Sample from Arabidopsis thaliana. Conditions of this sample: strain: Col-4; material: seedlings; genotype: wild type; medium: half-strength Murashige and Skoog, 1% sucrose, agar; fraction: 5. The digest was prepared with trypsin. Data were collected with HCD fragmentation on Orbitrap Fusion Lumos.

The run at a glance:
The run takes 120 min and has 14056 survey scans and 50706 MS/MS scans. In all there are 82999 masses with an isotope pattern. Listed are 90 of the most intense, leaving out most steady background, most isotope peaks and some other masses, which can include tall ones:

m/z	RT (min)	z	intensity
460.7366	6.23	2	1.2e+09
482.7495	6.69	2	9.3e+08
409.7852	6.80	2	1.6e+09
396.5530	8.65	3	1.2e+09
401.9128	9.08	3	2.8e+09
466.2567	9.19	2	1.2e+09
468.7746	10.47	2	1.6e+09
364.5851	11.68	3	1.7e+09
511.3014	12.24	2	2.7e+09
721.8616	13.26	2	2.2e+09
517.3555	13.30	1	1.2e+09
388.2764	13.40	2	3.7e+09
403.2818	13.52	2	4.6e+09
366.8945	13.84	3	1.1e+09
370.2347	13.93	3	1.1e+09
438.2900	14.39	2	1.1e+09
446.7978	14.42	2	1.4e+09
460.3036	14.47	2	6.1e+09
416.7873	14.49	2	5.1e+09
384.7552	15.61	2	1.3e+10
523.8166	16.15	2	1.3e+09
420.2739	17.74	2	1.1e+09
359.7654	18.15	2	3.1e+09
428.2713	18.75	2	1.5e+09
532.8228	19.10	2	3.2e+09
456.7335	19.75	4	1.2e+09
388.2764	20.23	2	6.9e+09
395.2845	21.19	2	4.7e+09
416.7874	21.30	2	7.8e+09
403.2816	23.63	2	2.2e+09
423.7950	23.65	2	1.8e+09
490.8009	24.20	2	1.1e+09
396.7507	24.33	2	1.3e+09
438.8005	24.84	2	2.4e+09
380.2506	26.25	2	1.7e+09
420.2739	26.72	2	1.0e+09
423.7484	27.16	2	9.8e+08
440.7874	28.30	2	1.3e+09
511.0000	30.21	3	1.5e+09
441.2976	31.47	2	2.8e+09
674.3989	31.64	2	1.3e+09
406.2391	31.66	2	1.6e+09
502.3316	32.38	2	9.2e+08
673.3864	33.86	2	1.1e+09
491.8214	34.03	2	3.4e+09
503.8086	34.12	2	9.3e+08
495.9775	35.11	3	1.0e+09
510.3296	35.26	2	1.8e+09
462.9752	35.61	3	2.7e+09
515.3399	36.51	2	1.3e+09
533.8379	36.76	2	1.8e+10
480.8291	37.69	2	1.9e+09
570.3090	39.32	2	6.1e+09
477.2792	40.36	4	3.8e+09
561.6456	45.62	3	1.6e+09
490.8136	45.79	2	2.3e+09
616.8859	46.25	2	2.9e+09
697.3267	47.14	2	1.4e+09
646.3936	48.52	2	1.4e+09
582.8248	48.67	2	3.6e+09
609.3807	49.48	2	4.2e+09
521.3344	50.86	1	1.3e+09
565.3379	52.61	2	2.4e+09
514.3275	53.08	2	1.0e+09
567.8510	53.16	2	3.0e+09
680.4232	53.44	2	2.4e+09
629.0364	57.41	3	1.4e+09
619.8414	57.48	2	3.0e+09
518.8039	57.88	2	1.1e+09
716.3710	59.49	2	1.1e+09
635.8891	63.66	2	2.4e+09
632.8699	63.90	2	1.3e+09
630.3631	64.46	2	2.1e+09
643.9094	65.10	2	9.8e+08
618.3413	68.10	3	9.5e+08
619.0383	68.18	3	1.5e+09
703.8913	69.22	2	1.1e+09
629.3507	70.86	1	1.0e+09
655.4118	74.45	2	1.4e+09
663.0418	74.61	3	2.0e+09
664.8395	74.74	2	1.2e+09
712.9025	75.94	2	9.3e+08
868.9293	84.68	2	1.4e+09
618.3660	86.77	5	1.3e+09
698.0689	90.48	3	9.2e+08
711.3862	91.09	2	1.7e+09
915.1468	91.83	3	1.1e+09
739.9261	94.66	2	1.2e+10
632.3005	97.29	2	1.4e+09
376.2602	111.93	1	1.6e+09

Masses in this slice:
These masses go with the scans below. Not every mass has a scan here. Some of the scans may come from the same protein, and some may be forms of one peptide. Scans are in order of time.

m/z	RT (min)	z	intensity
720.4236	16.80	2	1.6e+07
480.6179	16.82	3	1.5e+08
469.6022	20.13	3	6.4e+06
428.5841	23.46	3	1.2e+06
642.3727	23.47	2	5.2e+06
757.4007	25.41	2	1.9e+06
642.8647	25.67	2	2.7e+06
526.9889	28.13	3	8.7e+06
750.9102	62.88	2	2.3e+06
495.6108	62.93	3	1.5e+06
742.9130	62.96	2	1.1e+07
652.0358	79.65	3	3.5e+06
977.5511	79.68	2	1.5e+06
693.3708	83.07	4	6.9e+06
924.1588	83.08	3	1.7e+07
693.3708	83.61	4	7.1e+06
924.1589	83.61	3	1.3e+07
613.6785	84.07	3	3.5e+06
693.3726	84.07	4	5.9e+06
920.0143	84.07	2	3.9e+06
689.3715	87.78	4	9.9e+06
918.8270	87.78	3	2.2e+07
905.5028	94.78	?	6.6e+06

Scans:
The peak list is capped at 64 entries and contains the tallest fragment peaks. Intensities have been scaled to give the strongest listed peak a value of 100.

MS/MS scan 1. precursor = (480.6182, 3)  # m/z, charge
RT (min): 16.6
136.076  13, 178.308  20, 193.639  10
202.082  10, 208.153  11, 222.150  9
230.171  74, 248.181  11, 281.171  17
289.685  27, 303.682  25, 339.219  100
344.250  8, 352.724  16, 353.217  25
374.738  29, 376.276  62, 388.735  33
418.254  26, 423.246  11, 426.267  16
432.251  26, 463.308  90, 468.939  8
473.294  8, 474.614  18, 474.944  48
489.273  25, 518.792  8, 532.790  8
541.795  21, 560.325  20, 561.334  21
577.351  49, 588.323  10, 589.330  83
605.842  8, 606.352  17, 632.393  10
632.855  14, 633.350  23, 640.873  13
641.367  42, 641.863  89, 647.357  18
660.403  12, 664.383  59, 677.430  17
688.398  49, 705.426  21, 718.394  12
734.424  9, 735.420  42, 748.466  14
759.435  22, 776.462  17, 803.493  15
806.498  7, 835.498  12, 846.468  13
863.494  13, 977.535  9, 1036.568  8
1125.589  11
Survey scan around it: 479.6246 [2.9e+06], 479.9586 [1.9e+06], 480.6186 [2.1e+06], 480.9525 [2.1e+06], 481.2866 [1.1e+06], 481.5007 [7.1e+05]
Peptide matches:
- (+229.16)-RGYVASNSK(+229.16) (prob. 0.99)
Source protein: Elongation factor 1-alpha 1 (A1, P0DH99)
Peak identities:
y1+: 376.276
y2+: 463.308
y3+: 577.351
y4+: 664.383
y5+: 735.420
b1++: 193.639
b2++: 222.150
b3+: 606.352
b3++: 303.682
b4+: 705.426
b4++: 353.217
b5+: 776.462
b5++: 388.735
b6+: 863.494
b6++: 432.251
b7+: 977.535
b7++: 489.273
b8++: 532.790
y3-NH3+: 560.325
y4-NH3+: 647.357
y5-NH3+: 718.394
y8-H2O+: 1036.568
b2-NH3+: 426.267
b3-NH3+: 589.330
b4-NH3+: 688.398
b5-NH3+: 759.435
b6-NH3+: 846.468
b6-H2O++: 423.246
a4+: 677.430
a5+: 748.466
a6+: 835.498
parent-H2O+++: 474.614
parent-NH3+++: 474.944
int SN: 202.082
immonium Y: 136.076
intact tag: 230.171

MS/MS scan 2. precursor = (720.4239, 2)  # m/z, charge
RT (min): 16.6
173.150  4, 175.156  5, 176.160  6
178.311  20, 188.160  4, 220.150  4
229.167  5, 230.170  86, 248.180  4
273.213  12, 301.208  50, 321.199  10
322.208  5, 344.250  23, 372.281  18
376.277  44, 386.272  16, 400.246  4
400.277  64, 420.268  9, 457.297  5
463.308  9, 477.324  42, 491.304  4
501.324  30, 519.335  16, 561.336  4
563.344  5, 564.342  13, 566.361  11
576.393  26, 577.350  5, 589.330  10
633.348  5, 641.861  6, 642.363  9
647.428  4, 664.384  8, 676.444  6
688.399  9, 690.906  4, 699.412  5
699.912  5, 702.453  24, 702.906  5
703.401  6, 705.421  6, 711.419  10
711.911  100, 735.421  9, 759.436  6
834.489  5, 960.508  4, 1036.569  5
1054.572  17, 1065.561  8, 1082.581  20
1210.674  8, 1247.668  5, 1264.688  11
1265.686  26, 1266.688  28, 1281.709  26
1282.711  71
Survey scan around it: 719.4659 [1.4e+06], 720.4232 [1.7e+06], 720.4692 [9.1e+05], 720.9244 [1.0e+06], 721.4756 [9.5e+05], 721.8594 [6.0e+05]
The same neutral mass as scan 1, at another charge and at about the same time. Recurring here: that scan's b4+, y1+, y2+, y3+, y4+ and y5+.
Peptide matches:
- (+229.16)-RGYVASNSK(+229.16) (prob. 0.99)
Source protein: Elongation factor 1-alpha 1 (A1, P0DH99)
Peak identities:
y1+: 376.277
y2+: 463.308
y3+: 577.350
y4+: 664.384
y5+: 735.421
y6+: 834.489
y8+: 1054.572
b1+: 386.272
b4+: 705.421
y8-H2O+: 1036.569
b3-NH3+: 589.330
b4-NH3+: 688.399
b5-NH3+: 759.436
b7-NH3+: 960.508
parent-H2O++: 711.419
parent-NH3++: 711.911
intact tag: 230.170

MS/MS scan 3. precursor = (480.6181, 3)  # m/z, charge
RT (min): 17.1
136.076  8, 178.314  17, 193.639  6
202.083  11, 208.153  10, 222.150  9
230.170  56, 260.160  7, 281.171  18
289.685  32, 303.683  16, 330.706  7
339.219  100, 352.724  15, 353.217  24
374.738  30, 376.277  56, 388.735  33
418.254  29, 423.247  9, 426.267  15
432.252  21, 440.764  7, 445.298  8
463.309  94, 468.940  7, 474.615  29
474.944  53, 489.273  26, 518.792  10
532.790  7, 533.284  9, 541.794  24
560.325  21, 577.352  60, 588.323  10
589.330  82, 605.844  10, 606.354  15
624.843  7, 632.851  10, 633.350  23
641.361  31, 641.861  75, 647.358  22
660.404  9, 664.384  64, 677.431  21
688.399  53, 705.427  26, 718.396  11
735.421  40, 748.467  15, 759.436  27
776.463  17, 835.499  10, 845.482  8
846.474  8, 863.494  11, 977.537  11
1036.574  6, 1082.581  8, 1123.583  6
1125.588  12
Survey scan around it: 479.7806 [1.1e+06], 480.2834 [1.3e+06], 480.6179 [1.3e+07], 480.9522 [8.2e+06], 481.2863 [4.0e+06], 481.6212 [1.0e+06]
Same precursor as scan 1. The peaks in common include that scan's b7+, b7++, b8++, y1+, y2+, y3+, y4+ and y5+.
Peptide matches:
- (+229.16)-RGYVASNSK(+229.16) (prob. 0.99)
Source protein: Elongation factor 1-alpha 1 (A1, P0DH99)
Peak identities:
y1+: 376.277
y2+: 463.309
y3+: 577.352
y4+: 664.384
y5+: 735.421
b1++: 193.639
b2++: 222.150
b3+: 606.354
b3++: 303.683
b4+: 705.427
b4++: 353.217
b5+: 776.463
b5++: 388.735
b6+: 863.494
b6++: 432.252
b7+: 977.537
b7++: 489.273
b8++: 532.790
y2-H2O+: 445.298
y3-NH3+: 560.325
y4-NH3+: 647.358
y5-NH3+: 718.396
y8-H2O+: 1036.574
b2-NH3+: 426.267
b3-NH3+: 589.330
b4-NH3+: 688.399
b5-NH3+: 759.436
b6-H2O+: 845.482
b6-NH3+: 846.474
b6-H2O++: 423.247
a4+: 677.431
a5+: 748.467
a6+: 835.499
parent-H2O+++: 474.615
parent-NH3+++: 474.944
int SN: 202.083
immonium Y: 136.076
intact tag: 230.170

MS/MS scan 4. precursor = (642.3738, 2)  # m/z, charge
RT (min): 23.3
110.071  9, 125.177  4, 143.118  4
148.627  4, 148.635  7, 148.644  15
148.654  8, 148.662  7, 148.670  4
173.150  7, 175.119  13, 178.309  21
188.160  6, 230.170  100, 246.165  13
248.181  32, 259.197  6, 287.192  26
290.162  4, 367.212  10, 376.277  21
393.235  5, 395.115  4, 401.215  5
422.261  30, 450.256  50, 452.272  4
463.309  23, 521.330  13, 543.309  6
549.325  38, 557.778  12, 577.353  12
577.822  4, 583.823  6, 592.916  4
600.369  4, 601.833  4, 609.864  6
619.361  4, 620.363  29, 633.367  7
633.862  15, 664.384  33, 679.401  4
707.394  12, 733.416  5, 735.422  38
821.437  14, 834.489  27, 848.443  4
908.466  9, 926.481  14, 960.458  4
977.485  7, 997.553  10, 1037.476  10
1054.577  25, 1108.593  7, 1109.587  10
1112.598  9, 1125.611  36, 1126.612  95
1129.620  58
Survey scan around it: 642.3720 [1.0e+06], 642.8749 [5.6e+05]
Relative to scan 3, the neutral mass is about 156.10 Da lighter. Shared peaks include scan 3's y1+, y2+, y3+, y4+ and y5+. Moved by the same mass: that scan's b3+ to 450.256 (b2+ here), b4+ to 549.325 (b3+ here), b5+ to 620.363 (b4+ here), b6+ to 707.394 (b5+ here), b7+ to 821.437 (b6+ here).
Peptide matches:
- (+229.16)-GYVASNSK(+229.16) (prob. 0.99)
Source protein: Elongation factor 1-alpha 1 (A1, P0DH99)
Peak identities:
y1+: 376.277
y2+: 463.309
y3+: 577.353
y4+: 664.384
y5+: 735.422
y6+: 834.489
y7+: 997.553
b1+: 287.192
b2+: 450.256
b3+: 549.325
b4+: 620.363
b5+: 707.394
b6+: 821.437
b7+: 908.466
a1+: 259.197
a2+: 422.261
a3+: 521.330
a5+: 679.401
parent-H2O++: 633.367
parent-NH3++: 633.862
intact tag: 230.170

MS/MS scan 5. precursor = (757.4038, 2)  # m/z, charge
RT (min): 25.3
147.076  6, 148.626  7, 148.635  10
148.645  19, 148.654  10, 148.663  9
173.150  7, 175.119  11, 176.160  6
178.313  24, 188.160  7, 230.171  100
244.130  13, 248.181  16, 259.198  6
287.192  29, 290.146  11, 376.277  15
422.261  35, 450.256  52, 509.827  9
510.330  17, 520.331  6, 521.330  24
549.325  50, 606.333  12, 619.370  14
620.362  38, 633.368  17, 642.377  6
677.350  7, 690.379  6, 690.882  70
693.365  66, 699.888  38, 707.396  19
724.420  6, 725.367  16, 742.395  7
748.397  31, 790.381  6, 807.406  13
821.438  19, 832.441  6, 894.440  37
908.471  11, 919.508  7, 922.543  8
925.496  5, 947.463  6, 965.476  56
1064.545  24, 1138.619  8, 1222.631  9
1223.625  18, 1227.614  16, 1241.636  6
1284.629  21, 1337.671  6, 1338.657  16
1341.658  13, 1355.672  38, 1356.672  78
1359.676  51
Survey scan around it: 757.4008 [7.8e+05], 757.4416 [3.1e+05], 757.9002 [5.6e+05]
Compared with scan 4, the neutral mass is about 230.06 Da heavier. Shared peaks include scan 4's b1+, b2+, b3+, b4+, b5+, b6+ and b7+. Moved by the same mass: that scan's y1+ to 606.333 (y3+ here), y2+ to 693.365 (y4+ here), y3+ to 807.406 (y5+ here), y4+ to 894.440 (y6+ here), y5+ to 965.476 (y7+ here).
Peptide matches:
- (+229.16)-GYVASNSK(+229.16)DD (prob. 0.90)
Source protein: Elongation factor 1-alpha 1 (A1, P0DH99)
Peak identities:
y3+: 606.333
y4+: 693.365
y5+: 807.406
y6+: 894.440
y7+: 965.476
y8+: 1064.545
y9+: 1227.614
b1+: 287.192
b2+: 450.256
b3+: 549.325
b4+: 620.362
b5+: 707.396
b6+: 821.438
b7+: 908.471
b8++: 633.368
b9++: 690.882
y5-NH3+: 790.381
y7-H2O+: 947.463
a1+: 259.198
a2+: 422.261
a3+: 521.330
parent-H2O++: 748.397
intact tag: 230.171

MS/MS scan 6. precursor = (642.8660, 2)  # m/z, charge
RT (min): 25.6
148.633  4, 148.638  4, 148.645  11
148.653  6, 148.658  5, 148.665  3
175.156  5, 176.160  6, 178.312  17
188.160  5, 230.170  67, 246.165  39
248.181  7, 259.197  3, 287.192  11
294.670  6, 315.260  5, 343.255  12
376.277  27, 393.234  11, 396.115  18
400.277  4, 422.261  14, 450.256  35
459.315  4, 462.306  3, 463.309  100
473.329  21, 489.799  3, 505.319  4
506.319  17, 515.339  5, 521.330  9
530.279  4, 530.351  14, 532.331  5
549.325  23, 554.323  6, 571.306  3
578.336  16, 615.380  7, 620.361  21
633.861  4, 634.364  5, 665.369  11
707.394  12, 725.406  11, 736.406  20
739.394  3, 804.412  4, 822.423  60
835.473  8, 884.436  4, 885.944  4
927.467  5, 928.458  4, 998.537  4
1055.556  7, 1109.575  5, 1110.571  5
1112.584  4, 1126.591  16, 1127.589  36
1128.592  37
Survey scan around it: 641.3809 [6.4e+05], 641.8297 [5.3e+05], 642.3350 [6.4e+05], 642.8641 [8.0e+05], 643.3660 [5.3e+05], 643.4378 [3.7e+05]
Relative to scan 4, this peptide measures about 0.98 Da heavier. Shared peaks include that scan's b1+, b2+, b3+, b4+, b5+, y1+ and y2+. Shifted by that mass: scan 4's b6+ to 822.423, y3+ to 578.336, y4+ to 665.369, y5+ to 736.406, y6+ to 835.473.
Peptide matches:
- (+229.16)-GYVASN(+0.98)SK(+229.16) (prob. 0.99)
Source protein: Elongation factor 1-alpha 1 (A1, P0DH99)
Peak identities:
y1+: 376.277
y2+: 463.309
y3+: 578.336
y4+: 665.369
y5+: 736.406
y6+: 835.473
y7+: 998.537
b1+: 287.192
b2+: 450.256
b3+: 549.325
b4+: 620.361
b5+: 707.394
b6+: 822.423
b6-H2O+: 804.412
a1+: 259.197
a2+: 422.261
a3+: 521.330
parent-H2O++: 633.861
intact tag: 230.170
parent-H2O++ iso1: 634.364

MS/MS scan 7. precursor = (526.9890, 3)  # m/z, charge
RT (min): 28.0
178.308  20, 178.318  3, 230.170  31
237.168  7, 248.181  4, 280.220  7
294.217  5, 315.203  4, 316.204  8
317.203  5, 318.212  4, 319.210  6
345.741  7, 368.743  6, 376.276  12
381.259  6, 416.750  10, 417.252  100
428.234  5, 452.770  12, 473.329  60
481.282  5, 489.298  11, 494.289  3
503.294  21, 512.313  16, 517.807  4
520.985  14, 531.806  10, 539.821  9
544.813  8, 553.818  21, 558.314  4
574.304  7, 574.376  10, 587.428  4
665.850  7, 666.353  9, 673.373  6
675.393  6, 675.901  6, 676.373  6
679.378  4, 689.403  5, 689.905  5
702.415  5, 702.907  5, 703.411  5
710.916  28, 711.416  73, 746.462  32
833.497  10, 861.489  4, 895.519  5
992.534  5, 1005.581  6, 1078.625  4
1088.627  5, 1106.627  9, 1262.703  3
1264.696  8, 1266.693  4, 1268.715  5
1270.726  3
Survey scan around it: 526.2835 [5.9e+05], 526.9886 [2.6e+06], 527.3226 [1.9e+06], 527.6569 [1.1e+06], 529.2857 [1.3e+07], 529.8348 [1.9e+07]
Peptide matches:
- (+229.16)-K(+229.16)MDATTPK(+229.16) (prob. 0.99)
Source protein: Elongation factor 1-alpha 1 (A1, P0DH99)
Peak identities:
y1+: 376.276
y2+: 473.329
y2++: 237.168
y3+: 574.376
y5+: 746.462
y6+: 861.489
y7+: 992.534
b1+: 587.428
b1++: 294.217
b3+: 833.497
b3++: 417.252
b4++: 452.770
b5+: 1005.581
b5++: 503.294
b6+: 1106.627
b6++: 553.818
b5-H2O++: 494.289
b6-H2O+: 1088.627
b6-H2O++: 544.813
parent-H2O+++: 520.985
intact tag: 230.170

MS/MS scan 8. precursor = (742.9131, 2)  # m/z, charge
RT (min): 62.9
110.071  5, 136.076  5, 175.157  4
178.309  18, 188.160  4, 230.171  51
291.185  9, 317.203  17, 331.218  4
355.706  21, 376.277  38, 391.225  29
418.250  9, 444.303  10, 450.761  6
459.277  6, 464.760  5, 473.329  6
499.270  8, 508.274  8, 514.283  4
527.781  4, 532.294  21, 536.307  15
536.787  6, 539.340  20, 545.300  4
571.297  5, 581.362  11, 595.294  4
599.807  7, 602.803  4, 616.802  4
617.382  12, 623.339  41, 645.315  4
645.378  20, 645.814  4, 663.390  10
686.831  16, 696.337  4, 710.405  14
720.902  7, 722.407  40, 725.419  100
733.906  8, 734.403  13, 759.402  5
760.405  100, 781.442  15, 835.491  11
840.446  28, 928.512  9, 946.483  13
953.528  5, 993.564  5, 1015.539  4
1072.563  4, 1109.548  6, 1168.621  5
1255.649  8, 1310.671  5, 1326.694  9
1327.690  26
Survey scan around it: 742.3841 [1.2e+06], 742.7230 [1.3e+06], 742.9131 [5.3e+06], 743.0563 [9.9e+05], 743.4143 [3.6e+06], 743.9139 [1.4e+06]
Peptide matches:
- (+229.16)-STNLDWYK(+229.16) (prob. 0.99)
Source protein: Elongation factor 1-alpha 1 (A1, P0DH99)
Peak identities:
y1+: 376.277
y2+: 539.340
y3+: 725.419
y4+: 840.446
y5+: 953.528
y7+: 1168.621
b1+: 317.203
b2+: 418.250
b3+: 532.294
b4+: 645.378
b5+: 760.405
b6+: 946.483
b7+: 1109.548
b3-H2O+: 514.283
a4+: 617.382
parent-H2O++: 733.906
parent-NH3++: 734.403
immonium Y: 136.076
intact tag: 230.171
Likely co-fragmented peptide: (+229.16)-TLHEAFSGC(+57.02)GTIVSC(+57.02)K(+229.16), charge 3, m/z 742.39; its peaks: b2+ 444.303, y2+ 536.307, b3+ 581.362, y3+ 623.339, b4+ 710.405, y4+ 722.407, b5+ 781.442, y5+ 835.491, b6+ 928.512, y7+ 993.564, b7+ 1015.539, b8+ 1072.563

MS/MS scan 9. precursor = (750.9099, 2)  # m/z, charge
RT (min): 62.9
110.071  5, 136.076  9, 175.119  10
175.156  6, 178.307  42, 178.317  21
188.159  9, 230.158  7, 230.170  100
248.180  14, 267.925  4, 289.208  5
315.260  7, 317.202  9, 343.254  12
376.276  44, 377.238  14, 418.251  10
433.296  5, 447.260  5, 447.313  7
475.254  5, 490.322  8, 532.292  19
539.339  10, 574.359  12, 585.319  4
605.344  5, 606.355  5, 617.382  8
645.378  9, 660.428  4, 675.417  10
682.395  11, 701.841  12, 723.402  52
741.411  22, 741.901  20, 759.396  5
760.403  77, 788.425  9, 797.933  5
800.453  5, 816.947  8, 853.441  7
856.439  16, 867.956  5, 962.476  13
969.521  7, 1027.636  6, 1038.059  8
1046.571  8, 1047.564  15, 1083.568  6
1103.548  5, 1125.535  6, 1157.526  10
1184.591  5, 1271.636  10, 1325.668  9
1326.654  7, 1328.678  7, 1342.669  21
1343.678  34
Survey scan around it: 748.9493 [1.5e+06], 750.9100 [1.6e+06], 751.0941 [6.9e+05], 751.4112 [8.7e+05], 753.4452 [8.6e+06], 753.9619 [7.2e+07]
Compared with scan 8, this peptide measures about 15.99 Da heavier. The peaks in common include scan 8's b1+, b2+, b3+, b4+, b5+, y1+ and y2+. Shifted by that mass: scan 8's b6+ to 962.476, b7+ to 1125.535, y3+ to 741.411, y4+ to 856.439, y5+ to 969.521.
Peptide matches:
- (+229.16)-STNLDW(+15.99)YK(+229.16) (prob. 0.90)
Source protein: Elongation factor 1-alpha 1 (A1, P0DH99)
Peak identities:
y1+: 376.276
y2+: 539.339
y3+: 741.411
y4+: 856.439
y5+: 969.521
y6+: 1083.568
b1+: 317.202
b2+: 418.251
b3+: 532.292
b4+: 645.378
b5+: 760.403
b6+: 962.476
b7+: 1125.535
y3-H2O+: 723.402
a1+: 289.208
a4+: 617.382
parent-H2O++: 741.901
immonium Y: 136.076
intact tag: 230.170

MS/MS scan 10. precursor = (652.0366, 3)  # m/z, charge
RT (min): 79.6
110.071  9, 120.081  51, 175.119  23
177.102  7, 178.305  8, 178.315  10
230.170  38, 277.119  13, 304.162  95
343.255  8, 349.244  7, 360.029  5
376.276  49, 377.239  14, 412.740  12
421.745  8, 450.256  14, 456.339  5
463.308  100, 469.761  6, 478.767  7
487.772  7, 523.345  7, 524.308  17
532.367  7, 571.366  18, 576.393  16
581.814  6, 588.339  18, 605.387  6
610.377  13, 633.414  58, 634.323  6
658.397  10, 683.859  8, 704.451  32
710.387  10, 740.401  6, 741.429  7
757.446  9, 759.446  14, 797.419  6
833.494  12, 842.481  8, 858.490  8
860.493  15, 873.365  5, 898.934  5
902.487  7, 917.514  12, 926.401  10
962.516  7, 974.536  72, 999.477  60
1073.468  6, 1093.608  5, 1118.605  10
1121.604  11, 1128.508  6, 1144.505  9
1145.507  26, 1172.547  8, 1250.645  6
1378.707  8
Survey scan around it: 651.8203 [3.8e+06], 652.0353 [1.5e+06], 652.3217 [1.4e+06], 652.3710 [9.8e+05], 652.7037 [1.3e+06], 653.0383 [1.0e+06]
Peptide matches:
- (+229.16)-IIDSTTGGFEAGISK(+229.16) (prob. 0.99)
Source protein: Elongation factor 1-alpha 1 (A1, P0DH99)
Peak identities:
y1+: 376.276
y2+: 463.308
y3+: 576.393
y4+: 633.414
y5+: 704.451
y6+: 833.494
b1+: 343.255
b2+: 456.339
b3+: 571.366
b4+: 658.397
b5+: 759.446
b6+: 860.493
b7+: 917.514
b8+: 974.536
b9+: 1121.604
b10+: 1250.645
b12+: 1378.707
y12-NH3++: 683.859
y14-H2O++: 797.419
b5-H2O+: 741.429
b6-H2O+: 842.481
a9+: 1093.608
int FE: 277.119
immonium F: 120.081
intact tag: 230.170

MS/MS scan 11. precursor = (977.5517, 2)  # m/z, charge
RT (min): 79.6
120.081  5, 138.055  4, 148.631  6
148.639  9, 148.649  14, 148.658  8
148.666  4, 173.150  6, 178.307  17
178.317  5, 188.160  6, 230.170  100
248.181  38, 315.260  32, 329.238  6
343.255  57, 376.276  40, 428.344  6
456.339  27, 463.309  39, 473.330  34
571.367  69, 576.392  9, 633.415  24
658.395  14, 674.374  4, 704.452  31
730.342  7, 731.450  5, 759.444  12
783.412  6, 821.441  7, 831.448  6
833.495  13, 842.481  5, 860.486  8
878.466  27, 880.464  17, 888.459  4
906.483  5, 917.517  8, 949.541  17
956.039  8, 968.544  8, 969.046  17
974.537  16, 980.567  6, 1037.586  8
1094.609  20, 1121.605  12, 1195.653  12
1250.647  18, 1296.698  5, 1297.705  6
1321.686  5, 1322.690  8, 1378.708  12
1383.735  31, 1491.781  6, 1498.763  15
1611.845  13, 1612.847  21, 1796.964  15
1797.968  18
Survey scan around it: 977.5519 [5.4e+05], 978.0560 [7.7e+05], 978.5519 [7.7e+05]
The same neutral mass as scan 10, in a different charge state and at about the same time. The peaks in common include that scan's b10+, b12+, y1+, y2+, y3+, y4+, y5+ and y6+.
Peptide matches:
- (+229.16)-IIDSTTGGFEAGISK(+229.16) (prob. 0.99)
Source protein: Elongation factor 1-alpha 1 (A1, P0DH99)
Peak identities:
y1+: 376.276
y2+: 463.309
y3+: 576.392
y4+: 633.415
y5+: 704.452
y6+: 833.495
y7+: 980.567
y8+: 1037.586
y9+: 1094.609
y10+: 1195.653
y11+: 1296.698
y12+: 1383.735
y13+: 1498.763
y14+: 1611.845
b1+: 343.255
b2+: 456.339
b3+: 571.367
b4+: 658.395
b5+: 759.444
b6+: 860.486
b7+: 917.517
b8+: 974.537
b9+: 1121.605
b10+: 1250.647
b11+: 1321.686
b12+: 1378.708
b13+: 1491.781
b6-H2O+: 842.481
a1+: 315.260
a2+: 428.344
a5+: 731.450
parent-H2O++: 968.544
immonium F: 120.081
intact tag: 230.170
parent-H2O++ iso1: 969.046
y11+ iso1: 1297.705
b11+ iso1: 1322.690
y14+ iso1: 1612.847

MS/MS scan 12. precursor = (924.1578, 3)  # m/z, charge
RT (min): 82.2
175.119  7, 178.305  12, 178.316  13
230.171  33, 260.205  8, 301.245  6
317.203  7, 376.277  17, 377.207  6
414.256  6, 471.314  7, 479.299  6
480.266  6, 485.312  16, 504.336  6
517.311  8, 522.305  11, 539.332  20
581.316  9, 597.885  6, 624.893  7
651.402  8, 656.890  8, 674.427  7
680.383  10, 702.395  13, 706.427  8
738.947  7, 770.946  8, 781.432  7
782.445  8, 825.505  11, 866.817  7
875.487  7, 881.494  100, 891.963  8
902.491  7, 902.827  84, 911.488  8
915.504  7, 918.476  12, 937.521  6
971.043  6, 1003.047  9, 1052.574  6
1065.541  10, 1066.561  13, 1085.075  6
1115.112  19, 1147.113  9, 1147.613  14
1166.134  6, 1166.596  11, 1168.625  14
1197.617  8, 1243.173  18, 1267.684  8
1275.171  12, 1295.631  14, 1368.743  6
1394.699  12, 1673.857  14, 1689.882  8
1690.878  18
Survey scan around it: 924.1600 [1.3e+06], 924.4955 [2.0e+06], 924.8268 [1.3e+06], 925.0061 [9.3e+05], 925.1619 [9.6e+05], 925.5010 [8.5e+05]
Peptide matches:
- (+229.16)-M(+15.99)TPTK(+229.16)PM(+15.99)VVETFSEYPPLGR (prob. 0.99)
Source protein: Elongation factor 1-alpha 1 (A1, P0DH99)
Peak identities:
y1+: 175.119
y5+: 539.332
y6+: 702.395
y8+: 918.476
y9+: 1065.541
y10+: 1166.596
y11+: 1295.631
y12+: 1394.699
y18++: 1147.113
b1+: 377.207
b5++: 517.311
y5-NH3+: 522.305
y15-CH4SO+: 1673.857
y18-CH4SO++: 1115.112
b2-CH4SO+: 414.256
b8-NH3++: 680.383
parent-CH4SO+++: 902.827
intact tag: 230.171
y18++ iso1: 1147.613

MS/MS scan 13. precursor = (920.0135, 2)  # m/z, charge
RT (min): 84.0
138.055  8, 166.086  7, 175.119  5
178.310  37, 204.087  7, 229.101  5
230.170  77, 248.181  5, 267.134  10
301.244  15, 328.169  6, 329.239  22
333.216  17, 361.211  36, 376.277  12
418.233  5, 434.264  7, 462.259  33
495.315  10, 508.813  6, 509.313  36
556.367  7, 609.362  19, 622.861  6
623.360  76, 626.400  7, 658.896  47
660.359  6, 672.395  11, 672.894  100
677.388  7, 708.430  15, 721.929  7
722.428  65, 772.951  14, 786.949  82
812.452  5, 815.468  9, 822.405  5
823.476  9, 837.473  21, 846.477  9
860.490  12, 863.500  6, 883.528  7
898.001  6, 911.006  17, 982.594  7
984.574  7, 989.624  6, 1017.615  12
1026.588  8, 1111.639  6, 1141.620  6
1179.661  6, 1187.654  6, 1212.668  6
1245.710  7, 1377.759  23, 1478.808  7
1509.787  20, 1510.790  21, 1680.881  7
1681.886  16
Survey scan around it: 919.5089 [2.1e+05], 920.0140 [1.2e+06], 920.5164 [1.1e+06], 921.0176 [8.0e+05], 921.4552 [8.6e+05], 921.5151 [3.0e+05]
Peptide matches:
- (+229.16)-MTPTK(+229.16)PMVVETF (prob. 0.99)
Source protein: Elongation factor 1-alpha 1 (A1, P0DH99)
Peak identities:
y1+: 166.086
y2+: 267.134
y7+: 822.405
y8+: 1179.661
y10+: 1377.759
y11+: 1478.808
b1+: 361.211
b2+: 462.259
b4+: 660.359
b5+: 1017.615
b7+: 1245.710
b7++: 623.360
b8++: 672.894
b9++: 722.428
b10++: 786.949
b11++: 837.473
a1+: 333.216
a2+: 434.264
a5+: 989.624
parent-H2O++: 911.006
int PM: 229.101
int PMV: 328.169
int PTK(+229.16): 556.367
int PTK(+229.16)PMV: 883.528
intact tag: 230.170

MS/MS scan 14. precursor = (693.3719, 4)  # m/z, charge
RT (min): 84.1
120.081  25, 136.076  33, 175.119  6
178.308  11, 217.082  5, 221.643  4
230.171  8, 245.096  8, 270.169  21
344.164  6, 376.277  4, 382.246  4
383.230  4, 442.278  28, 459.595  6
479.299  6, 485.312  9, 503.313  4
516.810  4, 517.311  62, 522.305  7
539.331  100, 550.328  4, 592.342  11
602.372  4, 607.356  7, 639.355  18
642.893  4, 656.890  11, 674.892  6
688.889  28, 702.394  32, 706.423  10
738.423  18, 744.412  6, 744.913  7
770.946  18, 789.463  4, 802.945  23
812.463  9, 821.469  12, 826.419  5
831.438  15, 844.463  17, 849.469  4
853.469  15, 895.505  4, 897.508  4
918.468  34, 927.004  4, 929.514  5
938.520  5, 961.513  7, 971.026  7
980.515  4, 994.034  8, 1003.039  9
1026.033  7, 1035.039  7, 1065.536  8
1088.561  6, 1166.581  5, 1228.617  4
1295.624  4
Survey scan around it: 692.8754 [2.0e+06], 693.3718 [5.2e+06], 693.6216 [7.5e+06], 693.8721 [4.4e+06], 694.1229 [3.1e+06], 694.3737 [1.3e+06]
Same neutral mass as scan 12, at another charge, but 2 min later. Shared peaks include that scan's b5++, y1+, y5+, y6+, y8+, y9+, y10+ and y11+.
Peptide matches:
- (+229.16)-M(+15.99)TPTK(+229.16)PM(+15.99)VVETFSEYPPLGR (prob. 0.99)
Source protein: Elongation factor 1-alpha 1 (A1, P0DH99)
Peak identities:
y1+: 175.119
y4+: 442.278
y4++: 221.643
y5+: 539.331
y5++: 270.169
y6+: 702.394
y7+: 831.438
y8+: 918.468
y9+: 1065.536
y10+: 1166.581
y11+: 1295.624
b5++: 517.311
b7++: 639.355
b8++: 688.889
b9++: 738.423
b10++: 802.945
b11++: 853.469
b12++: 927.004
b14++: 1035.039
y5-NH3+: 522.305
b11-H2O++: 844.463
b13-H2O++: 961.513
b14-H2O++: 1026.033
int SE: 217.082
int PM(+15.99): 245.096
int PM(+15.99)V: 344.164
immonium F: 120.081
immonium Y: 136.076
intact tag: 230.171

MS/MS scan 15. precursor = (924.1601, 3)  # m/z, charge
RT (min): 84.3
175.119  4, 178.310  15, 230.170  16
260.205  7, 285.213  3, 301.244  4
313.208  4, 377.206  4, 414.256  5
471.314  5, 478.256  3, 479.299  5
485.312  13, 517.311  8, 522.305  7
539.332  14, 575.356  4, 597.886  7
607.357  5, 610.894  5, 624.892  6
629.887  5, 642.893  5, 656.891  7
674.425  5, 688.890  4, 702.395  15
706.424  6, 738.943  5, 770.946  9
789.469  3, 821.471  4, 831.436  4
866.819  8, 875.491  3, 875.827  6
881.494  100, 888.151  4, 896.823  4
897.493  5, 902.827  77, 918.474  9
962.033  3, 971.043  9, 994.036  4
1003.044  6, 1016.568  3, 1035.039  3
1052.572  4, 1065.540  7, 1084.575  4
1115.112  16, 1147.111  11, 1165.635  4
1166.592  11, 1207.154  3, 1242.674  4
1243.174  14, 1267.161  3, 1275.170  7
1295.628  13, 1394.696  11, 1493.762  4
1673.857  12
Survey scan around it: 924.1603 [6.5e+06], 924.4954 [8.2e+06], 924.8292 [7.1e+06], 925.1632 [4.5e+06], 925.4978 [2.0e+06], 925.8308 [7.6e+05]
The same neutral mass as scan 14, in a different charge state and at about the same time. The peaks in common include scan 14's y1+, y5+, y6+, y7+, y8+, y9+, y10+ and y11+.
Peptide matches:
- (+229.16)-M(+15.99)TPTK(+229.16)PM(+15.99)VVETFSEYPPLGR (prob. 0.99)
Source protein: Elongation factor 1-alpha 1 (A1, P0DH99)
Peak identities:
y1+: 175.119
y5+: 539.332
y6+: 702.395
y7+: 831.436
y8+: 918.474
y9+: 1065.540
y10+: 1166.592
y11+: 1295.628
y12+: 1394.696
y13+: 1493.762
y18++: 1147.111
b1+: 377.206
b2+: 478.256
b5++: 517.311
b8++: 688.890
b14++: 1035.039
y5-NH3+: 522.305
y15-CH4SO+: 1673.857
y18-CH4SO++: 1115.112
b2-CH4SO+: 414.256
parent-CH4SO+++: 902.827
intact tag: 230.170

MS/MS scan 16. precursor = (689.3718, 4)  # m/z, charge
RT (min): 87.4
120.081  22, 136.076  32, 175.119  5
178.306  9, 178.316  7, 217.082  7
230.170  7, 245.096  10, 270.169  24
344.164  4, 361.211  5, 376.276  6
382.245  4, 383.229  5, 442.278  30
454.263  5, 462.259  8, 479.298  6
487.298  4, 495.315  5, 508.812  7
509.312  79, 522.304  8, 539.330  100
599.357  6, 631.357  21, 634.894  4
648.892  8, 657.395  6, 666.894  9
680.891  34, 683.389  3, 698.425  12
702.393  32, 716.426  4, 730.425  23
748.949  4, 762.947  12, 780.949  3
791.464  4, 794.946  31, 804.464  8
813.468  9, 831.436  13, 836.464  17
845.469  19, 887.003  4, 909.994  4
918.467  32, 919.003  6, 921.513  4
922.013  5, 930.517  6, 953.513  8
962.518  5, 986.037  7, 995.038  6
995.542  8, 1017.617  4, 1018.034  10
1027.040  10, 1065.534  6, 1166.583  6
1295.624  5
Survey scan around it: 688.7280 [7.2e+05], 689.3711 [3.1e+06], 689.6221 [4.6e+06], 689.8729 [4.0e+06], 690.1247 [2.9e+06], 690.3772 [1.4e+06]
Against scan 12, this peptide measures about 15.99 Da lighter. Shared peaks include scan 12's y1+, y5+, y6+, y8+, y9+, y10+ and y11+. Shifted by that mass, divided by the ion's charge: scan 12's b1+ to 361.211, b5++ to 509.312.
Peptide matches:
- (+229.16)-MTPTK(+229.16)PM(+15.99)VVETFSEYPPLGR (prob. 0.99)
Source protein: Elongation factor 1-alpha 1 (A1, P0DH99)
Peak identities:
y1+: 175.119
y4+: 442.278
y5+: 539.330
y5++: 270.169
y6+: 702.393
y7+: 831.436
y8+: 918.467
y9+: 1065.534
y10+: 1166.583
y11+: 1295.624
b1+: 361.211
b2+: 462.259
b5+: 1017.617
b5++: 509.312
b7++: 631.357
b8++: 680.891
b9++: 730.425
b10++: 794.946
b11++: 845.469
b12++: 919.003
b13++: 962.518
b14++: 1027.040
y5-NH3+: 522.304
b11-H2O++: 836.464
b12-H2O++: 909.994
b13-H2O++: 953.513
b14-H2O++: 1018.034
int SE: 217.082
int PM(+15.99): 245.096
int PM(+15.99)V: 344.164
immonium F: 120.081
immonium Y: 136.076
intact tag: 230.170

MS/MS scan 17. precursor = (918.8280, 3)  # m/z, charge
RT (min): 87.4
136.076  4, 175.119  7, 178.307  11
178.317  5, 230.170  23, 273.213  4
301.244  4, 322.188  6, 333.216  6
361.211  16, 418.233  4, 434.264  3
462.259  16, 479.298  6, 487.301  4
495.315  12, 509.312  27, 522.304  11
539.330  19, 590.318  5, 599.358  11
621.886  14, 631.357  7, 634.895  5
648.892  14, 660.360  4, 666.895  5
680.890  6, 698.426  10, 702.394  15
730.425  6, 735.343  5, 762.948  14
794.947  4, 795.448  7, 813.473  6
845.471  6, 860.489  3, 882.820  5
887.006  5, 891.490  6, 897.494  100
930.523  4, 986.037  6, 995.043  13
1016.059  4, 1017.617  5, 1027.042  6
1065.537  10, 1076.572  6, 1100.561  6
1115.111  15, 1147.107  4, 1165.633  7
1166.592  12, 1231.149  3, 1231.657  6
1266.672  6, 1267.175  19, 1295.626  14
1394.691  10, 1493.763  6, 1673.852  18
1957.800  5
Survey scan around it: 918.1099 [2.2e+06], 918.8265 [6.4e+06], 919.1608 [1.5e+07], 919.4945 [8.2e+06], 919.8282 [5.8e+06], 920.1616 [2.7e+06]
The same neutral mass as scan 16, at another charge and at about the same time. Recurring here: scan 16's b11++, b14++, y1+, y5+, y6+, y9+, y10+ and y11+.
Peptide matches:
- (+229.16)-MTPTK(+229.16)PM(+15.99)VVETFSEYPPLGR (prob. 0.99)
Source protein: Elongation factor 1-alpha 1 (A1, P0DH99)
Peak identities:
y1+: 175.119
y5+: 539.330
y6+: 702.394
y9+: 1065.537
y10+: 1166.592
y11+: 1295.626
y12+: 1394.691
y13+: 1493.763
y18++: 1147.107
b1+: 361.211
b2+: 462.259
b4+: 660.360
b5+: 1017.617
b5++: 509.312
b7++: 631.357
b8++: 680.890
b9++: 730.425
b10++: 794.947
b11++: 845.471
b14++: 1027.042
y5-NH3+: 522.304
y15-CH4SO+: 1673.852
y18-CH4SO++: 1115.111
a1+: 333.216
a2+: 434.264
parent-CH4SO+++: 897.494
immonium Y: 136.076
intact tag: 230.170
b10++ iso1: 795.448

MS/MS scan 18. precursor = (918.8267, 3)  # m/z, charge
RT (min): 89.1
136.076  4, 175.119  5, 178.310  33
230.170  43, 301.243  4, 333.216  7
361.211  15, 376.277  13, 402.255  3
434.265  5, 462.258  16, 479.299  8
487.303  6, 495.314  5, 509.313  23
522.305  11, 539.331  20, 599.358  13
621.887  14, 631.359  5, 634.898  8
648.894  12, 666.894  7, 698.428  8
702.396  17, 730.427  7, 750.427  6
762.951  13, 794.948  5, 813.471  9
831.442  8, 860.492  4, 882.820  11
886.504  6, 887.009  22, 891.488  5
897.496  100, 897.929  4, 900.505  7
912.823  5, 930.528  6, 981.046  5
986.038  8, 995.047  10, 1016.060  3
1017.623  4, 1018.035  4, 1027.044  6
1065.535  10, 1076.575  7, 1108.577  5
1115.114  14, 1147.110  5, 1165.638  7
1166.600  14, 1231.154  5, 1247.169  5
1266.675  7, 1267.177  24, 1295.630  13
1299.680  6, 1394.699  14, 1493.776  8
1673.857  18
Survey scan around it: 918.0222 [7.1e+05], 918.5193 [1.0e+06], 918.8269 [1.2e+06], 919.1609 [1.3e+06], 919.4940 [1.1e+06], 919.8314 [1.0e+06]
The same neutral mass as scan 16, at another charge, but 2 min later. Shared peaks include that scan's b10++, b14++, y1+, y5+, y6+, y7+, y9+ and y11+.
Peptide matches:
- (+229.16)-MTPTK(+229.16)PM(+15.99)VVETFSEYPPLGR (prob. 0.99)
Source protein: Elongation factor 1-alpha 1 (A1, P0DH99)
Peak identities:
y1+: 175.119
y5+: 539.331
y6+: 702.396
y7+: 831.442
y9+: 1065.535
y11+: 1295.630
y12+: 1394.699
y13+: 1493.776
y18++: 1147.110
b1+: 361.211
b2+: 462.258
b5+: 1017.623
b5++: 509.313
b7++: 631.359
b9++: 730.427
b10++: 794.948
b14++: 1027.044
b15++: 1108.577
y5-NH3+: 522.305
y15-CH4SO+: 1673.857
y18-CH4SO++: 1115.114
b14-H2O++: 1018.035
a1+: 333.216
a2+: 434.265
parent-CH4SO+++: 897.496
parent-H2O+++: 912.823
immonium Y: 136.076
intact tag: 230.170

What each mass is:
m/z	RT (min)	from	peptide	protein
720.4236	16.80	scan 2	(+229.16)-RGYVASNSK(+229.16)	A1
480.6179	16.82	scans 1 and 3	(+229.16)-RGYVASNSK(+229.16)	A1
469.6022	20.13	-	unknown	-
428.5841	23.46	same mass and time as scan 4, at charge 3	(+229.16)-GYVASNSK(+229.16)	A1
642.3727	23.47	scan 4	(+229.16)-GYVASNSK(+229.16)	A1
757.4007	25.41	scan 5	(+229.16)-GYVASNSK(+229.16)DD	A1
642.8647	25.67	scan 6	(+229.16)-GYVASN(+0.98)SK(+229.16)	A1
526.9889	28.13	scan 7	(+229.16)-K(+229.16)MDATTPK(+229.16)	A1
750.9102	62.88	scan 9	(+229.16)-STNLDW(+15.99)YK(+229.16)	A1
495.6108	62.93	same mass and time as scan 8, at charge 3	(+229.16)-STNLDWYK(+229.16)	A1
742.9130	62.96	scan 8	(+229.16)-STNLDWYK(+229.16)	A1
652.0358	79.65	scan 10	(+229.16)-IIDSTTGGFEAGISK(+229.16)	A1
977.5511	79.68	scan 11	(+229.16)-IIDSTTGGFEAGISK(+229.16)	A1
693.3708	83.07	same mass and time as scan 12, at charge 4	(+229.16)-M(+15.99)TPTK(+229.16)PM(+15.99)VVETFSEYPPLGR	A1
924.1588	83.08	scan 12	(+229.16)-M(+15.99)TPTK(+229.16)PM(+15.99)VVETFSEYPPLGR	A1
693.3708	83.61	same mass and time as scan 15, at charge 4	(+229.16)-M(+15.99)TPTK(+229.16)PM(+15.99)VVETFSEYPPLGR	A1
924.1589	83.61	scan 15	(+229.16)-M(+15.99)TPTK(+229.16)PM(+15.99)VVETFSEYPPLGR	A1
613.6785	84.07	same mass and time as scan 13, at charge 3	(+229.16)-MTPTK(+229.16)PMVVETF	A1
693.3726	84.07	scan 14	(+229.16)-M(+15.99)TPTK(+229.16)PM(+15.99)VVETFSEYPPLGR	A1
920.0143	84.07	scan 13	(+229.16)-MTPTK(+229.16)PMVVETF	A1
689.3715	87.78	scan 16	(+229.16)-MTPTK(+229.16)PM(+15.99)VVETFSEYPPLGR	A1
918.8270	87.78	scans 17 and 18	(+229.16)-MTPTK(+229.16)PM(+15.99)VVETFSEYPPLGR	A1
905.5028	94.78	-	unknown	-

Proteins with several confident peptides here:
- Scans 1, 2, 3, 4, 5, 6, 7, 8, 9, 10, 11, 12, 13, 14, 15, 16, 17 and 18: 8 peptides of Elongation factor 1-alpha 1 (A1, P0DH99). These scans cover residues 115-129, 154-161, 205-212, 310-320 and 392-411 of its 449 residues.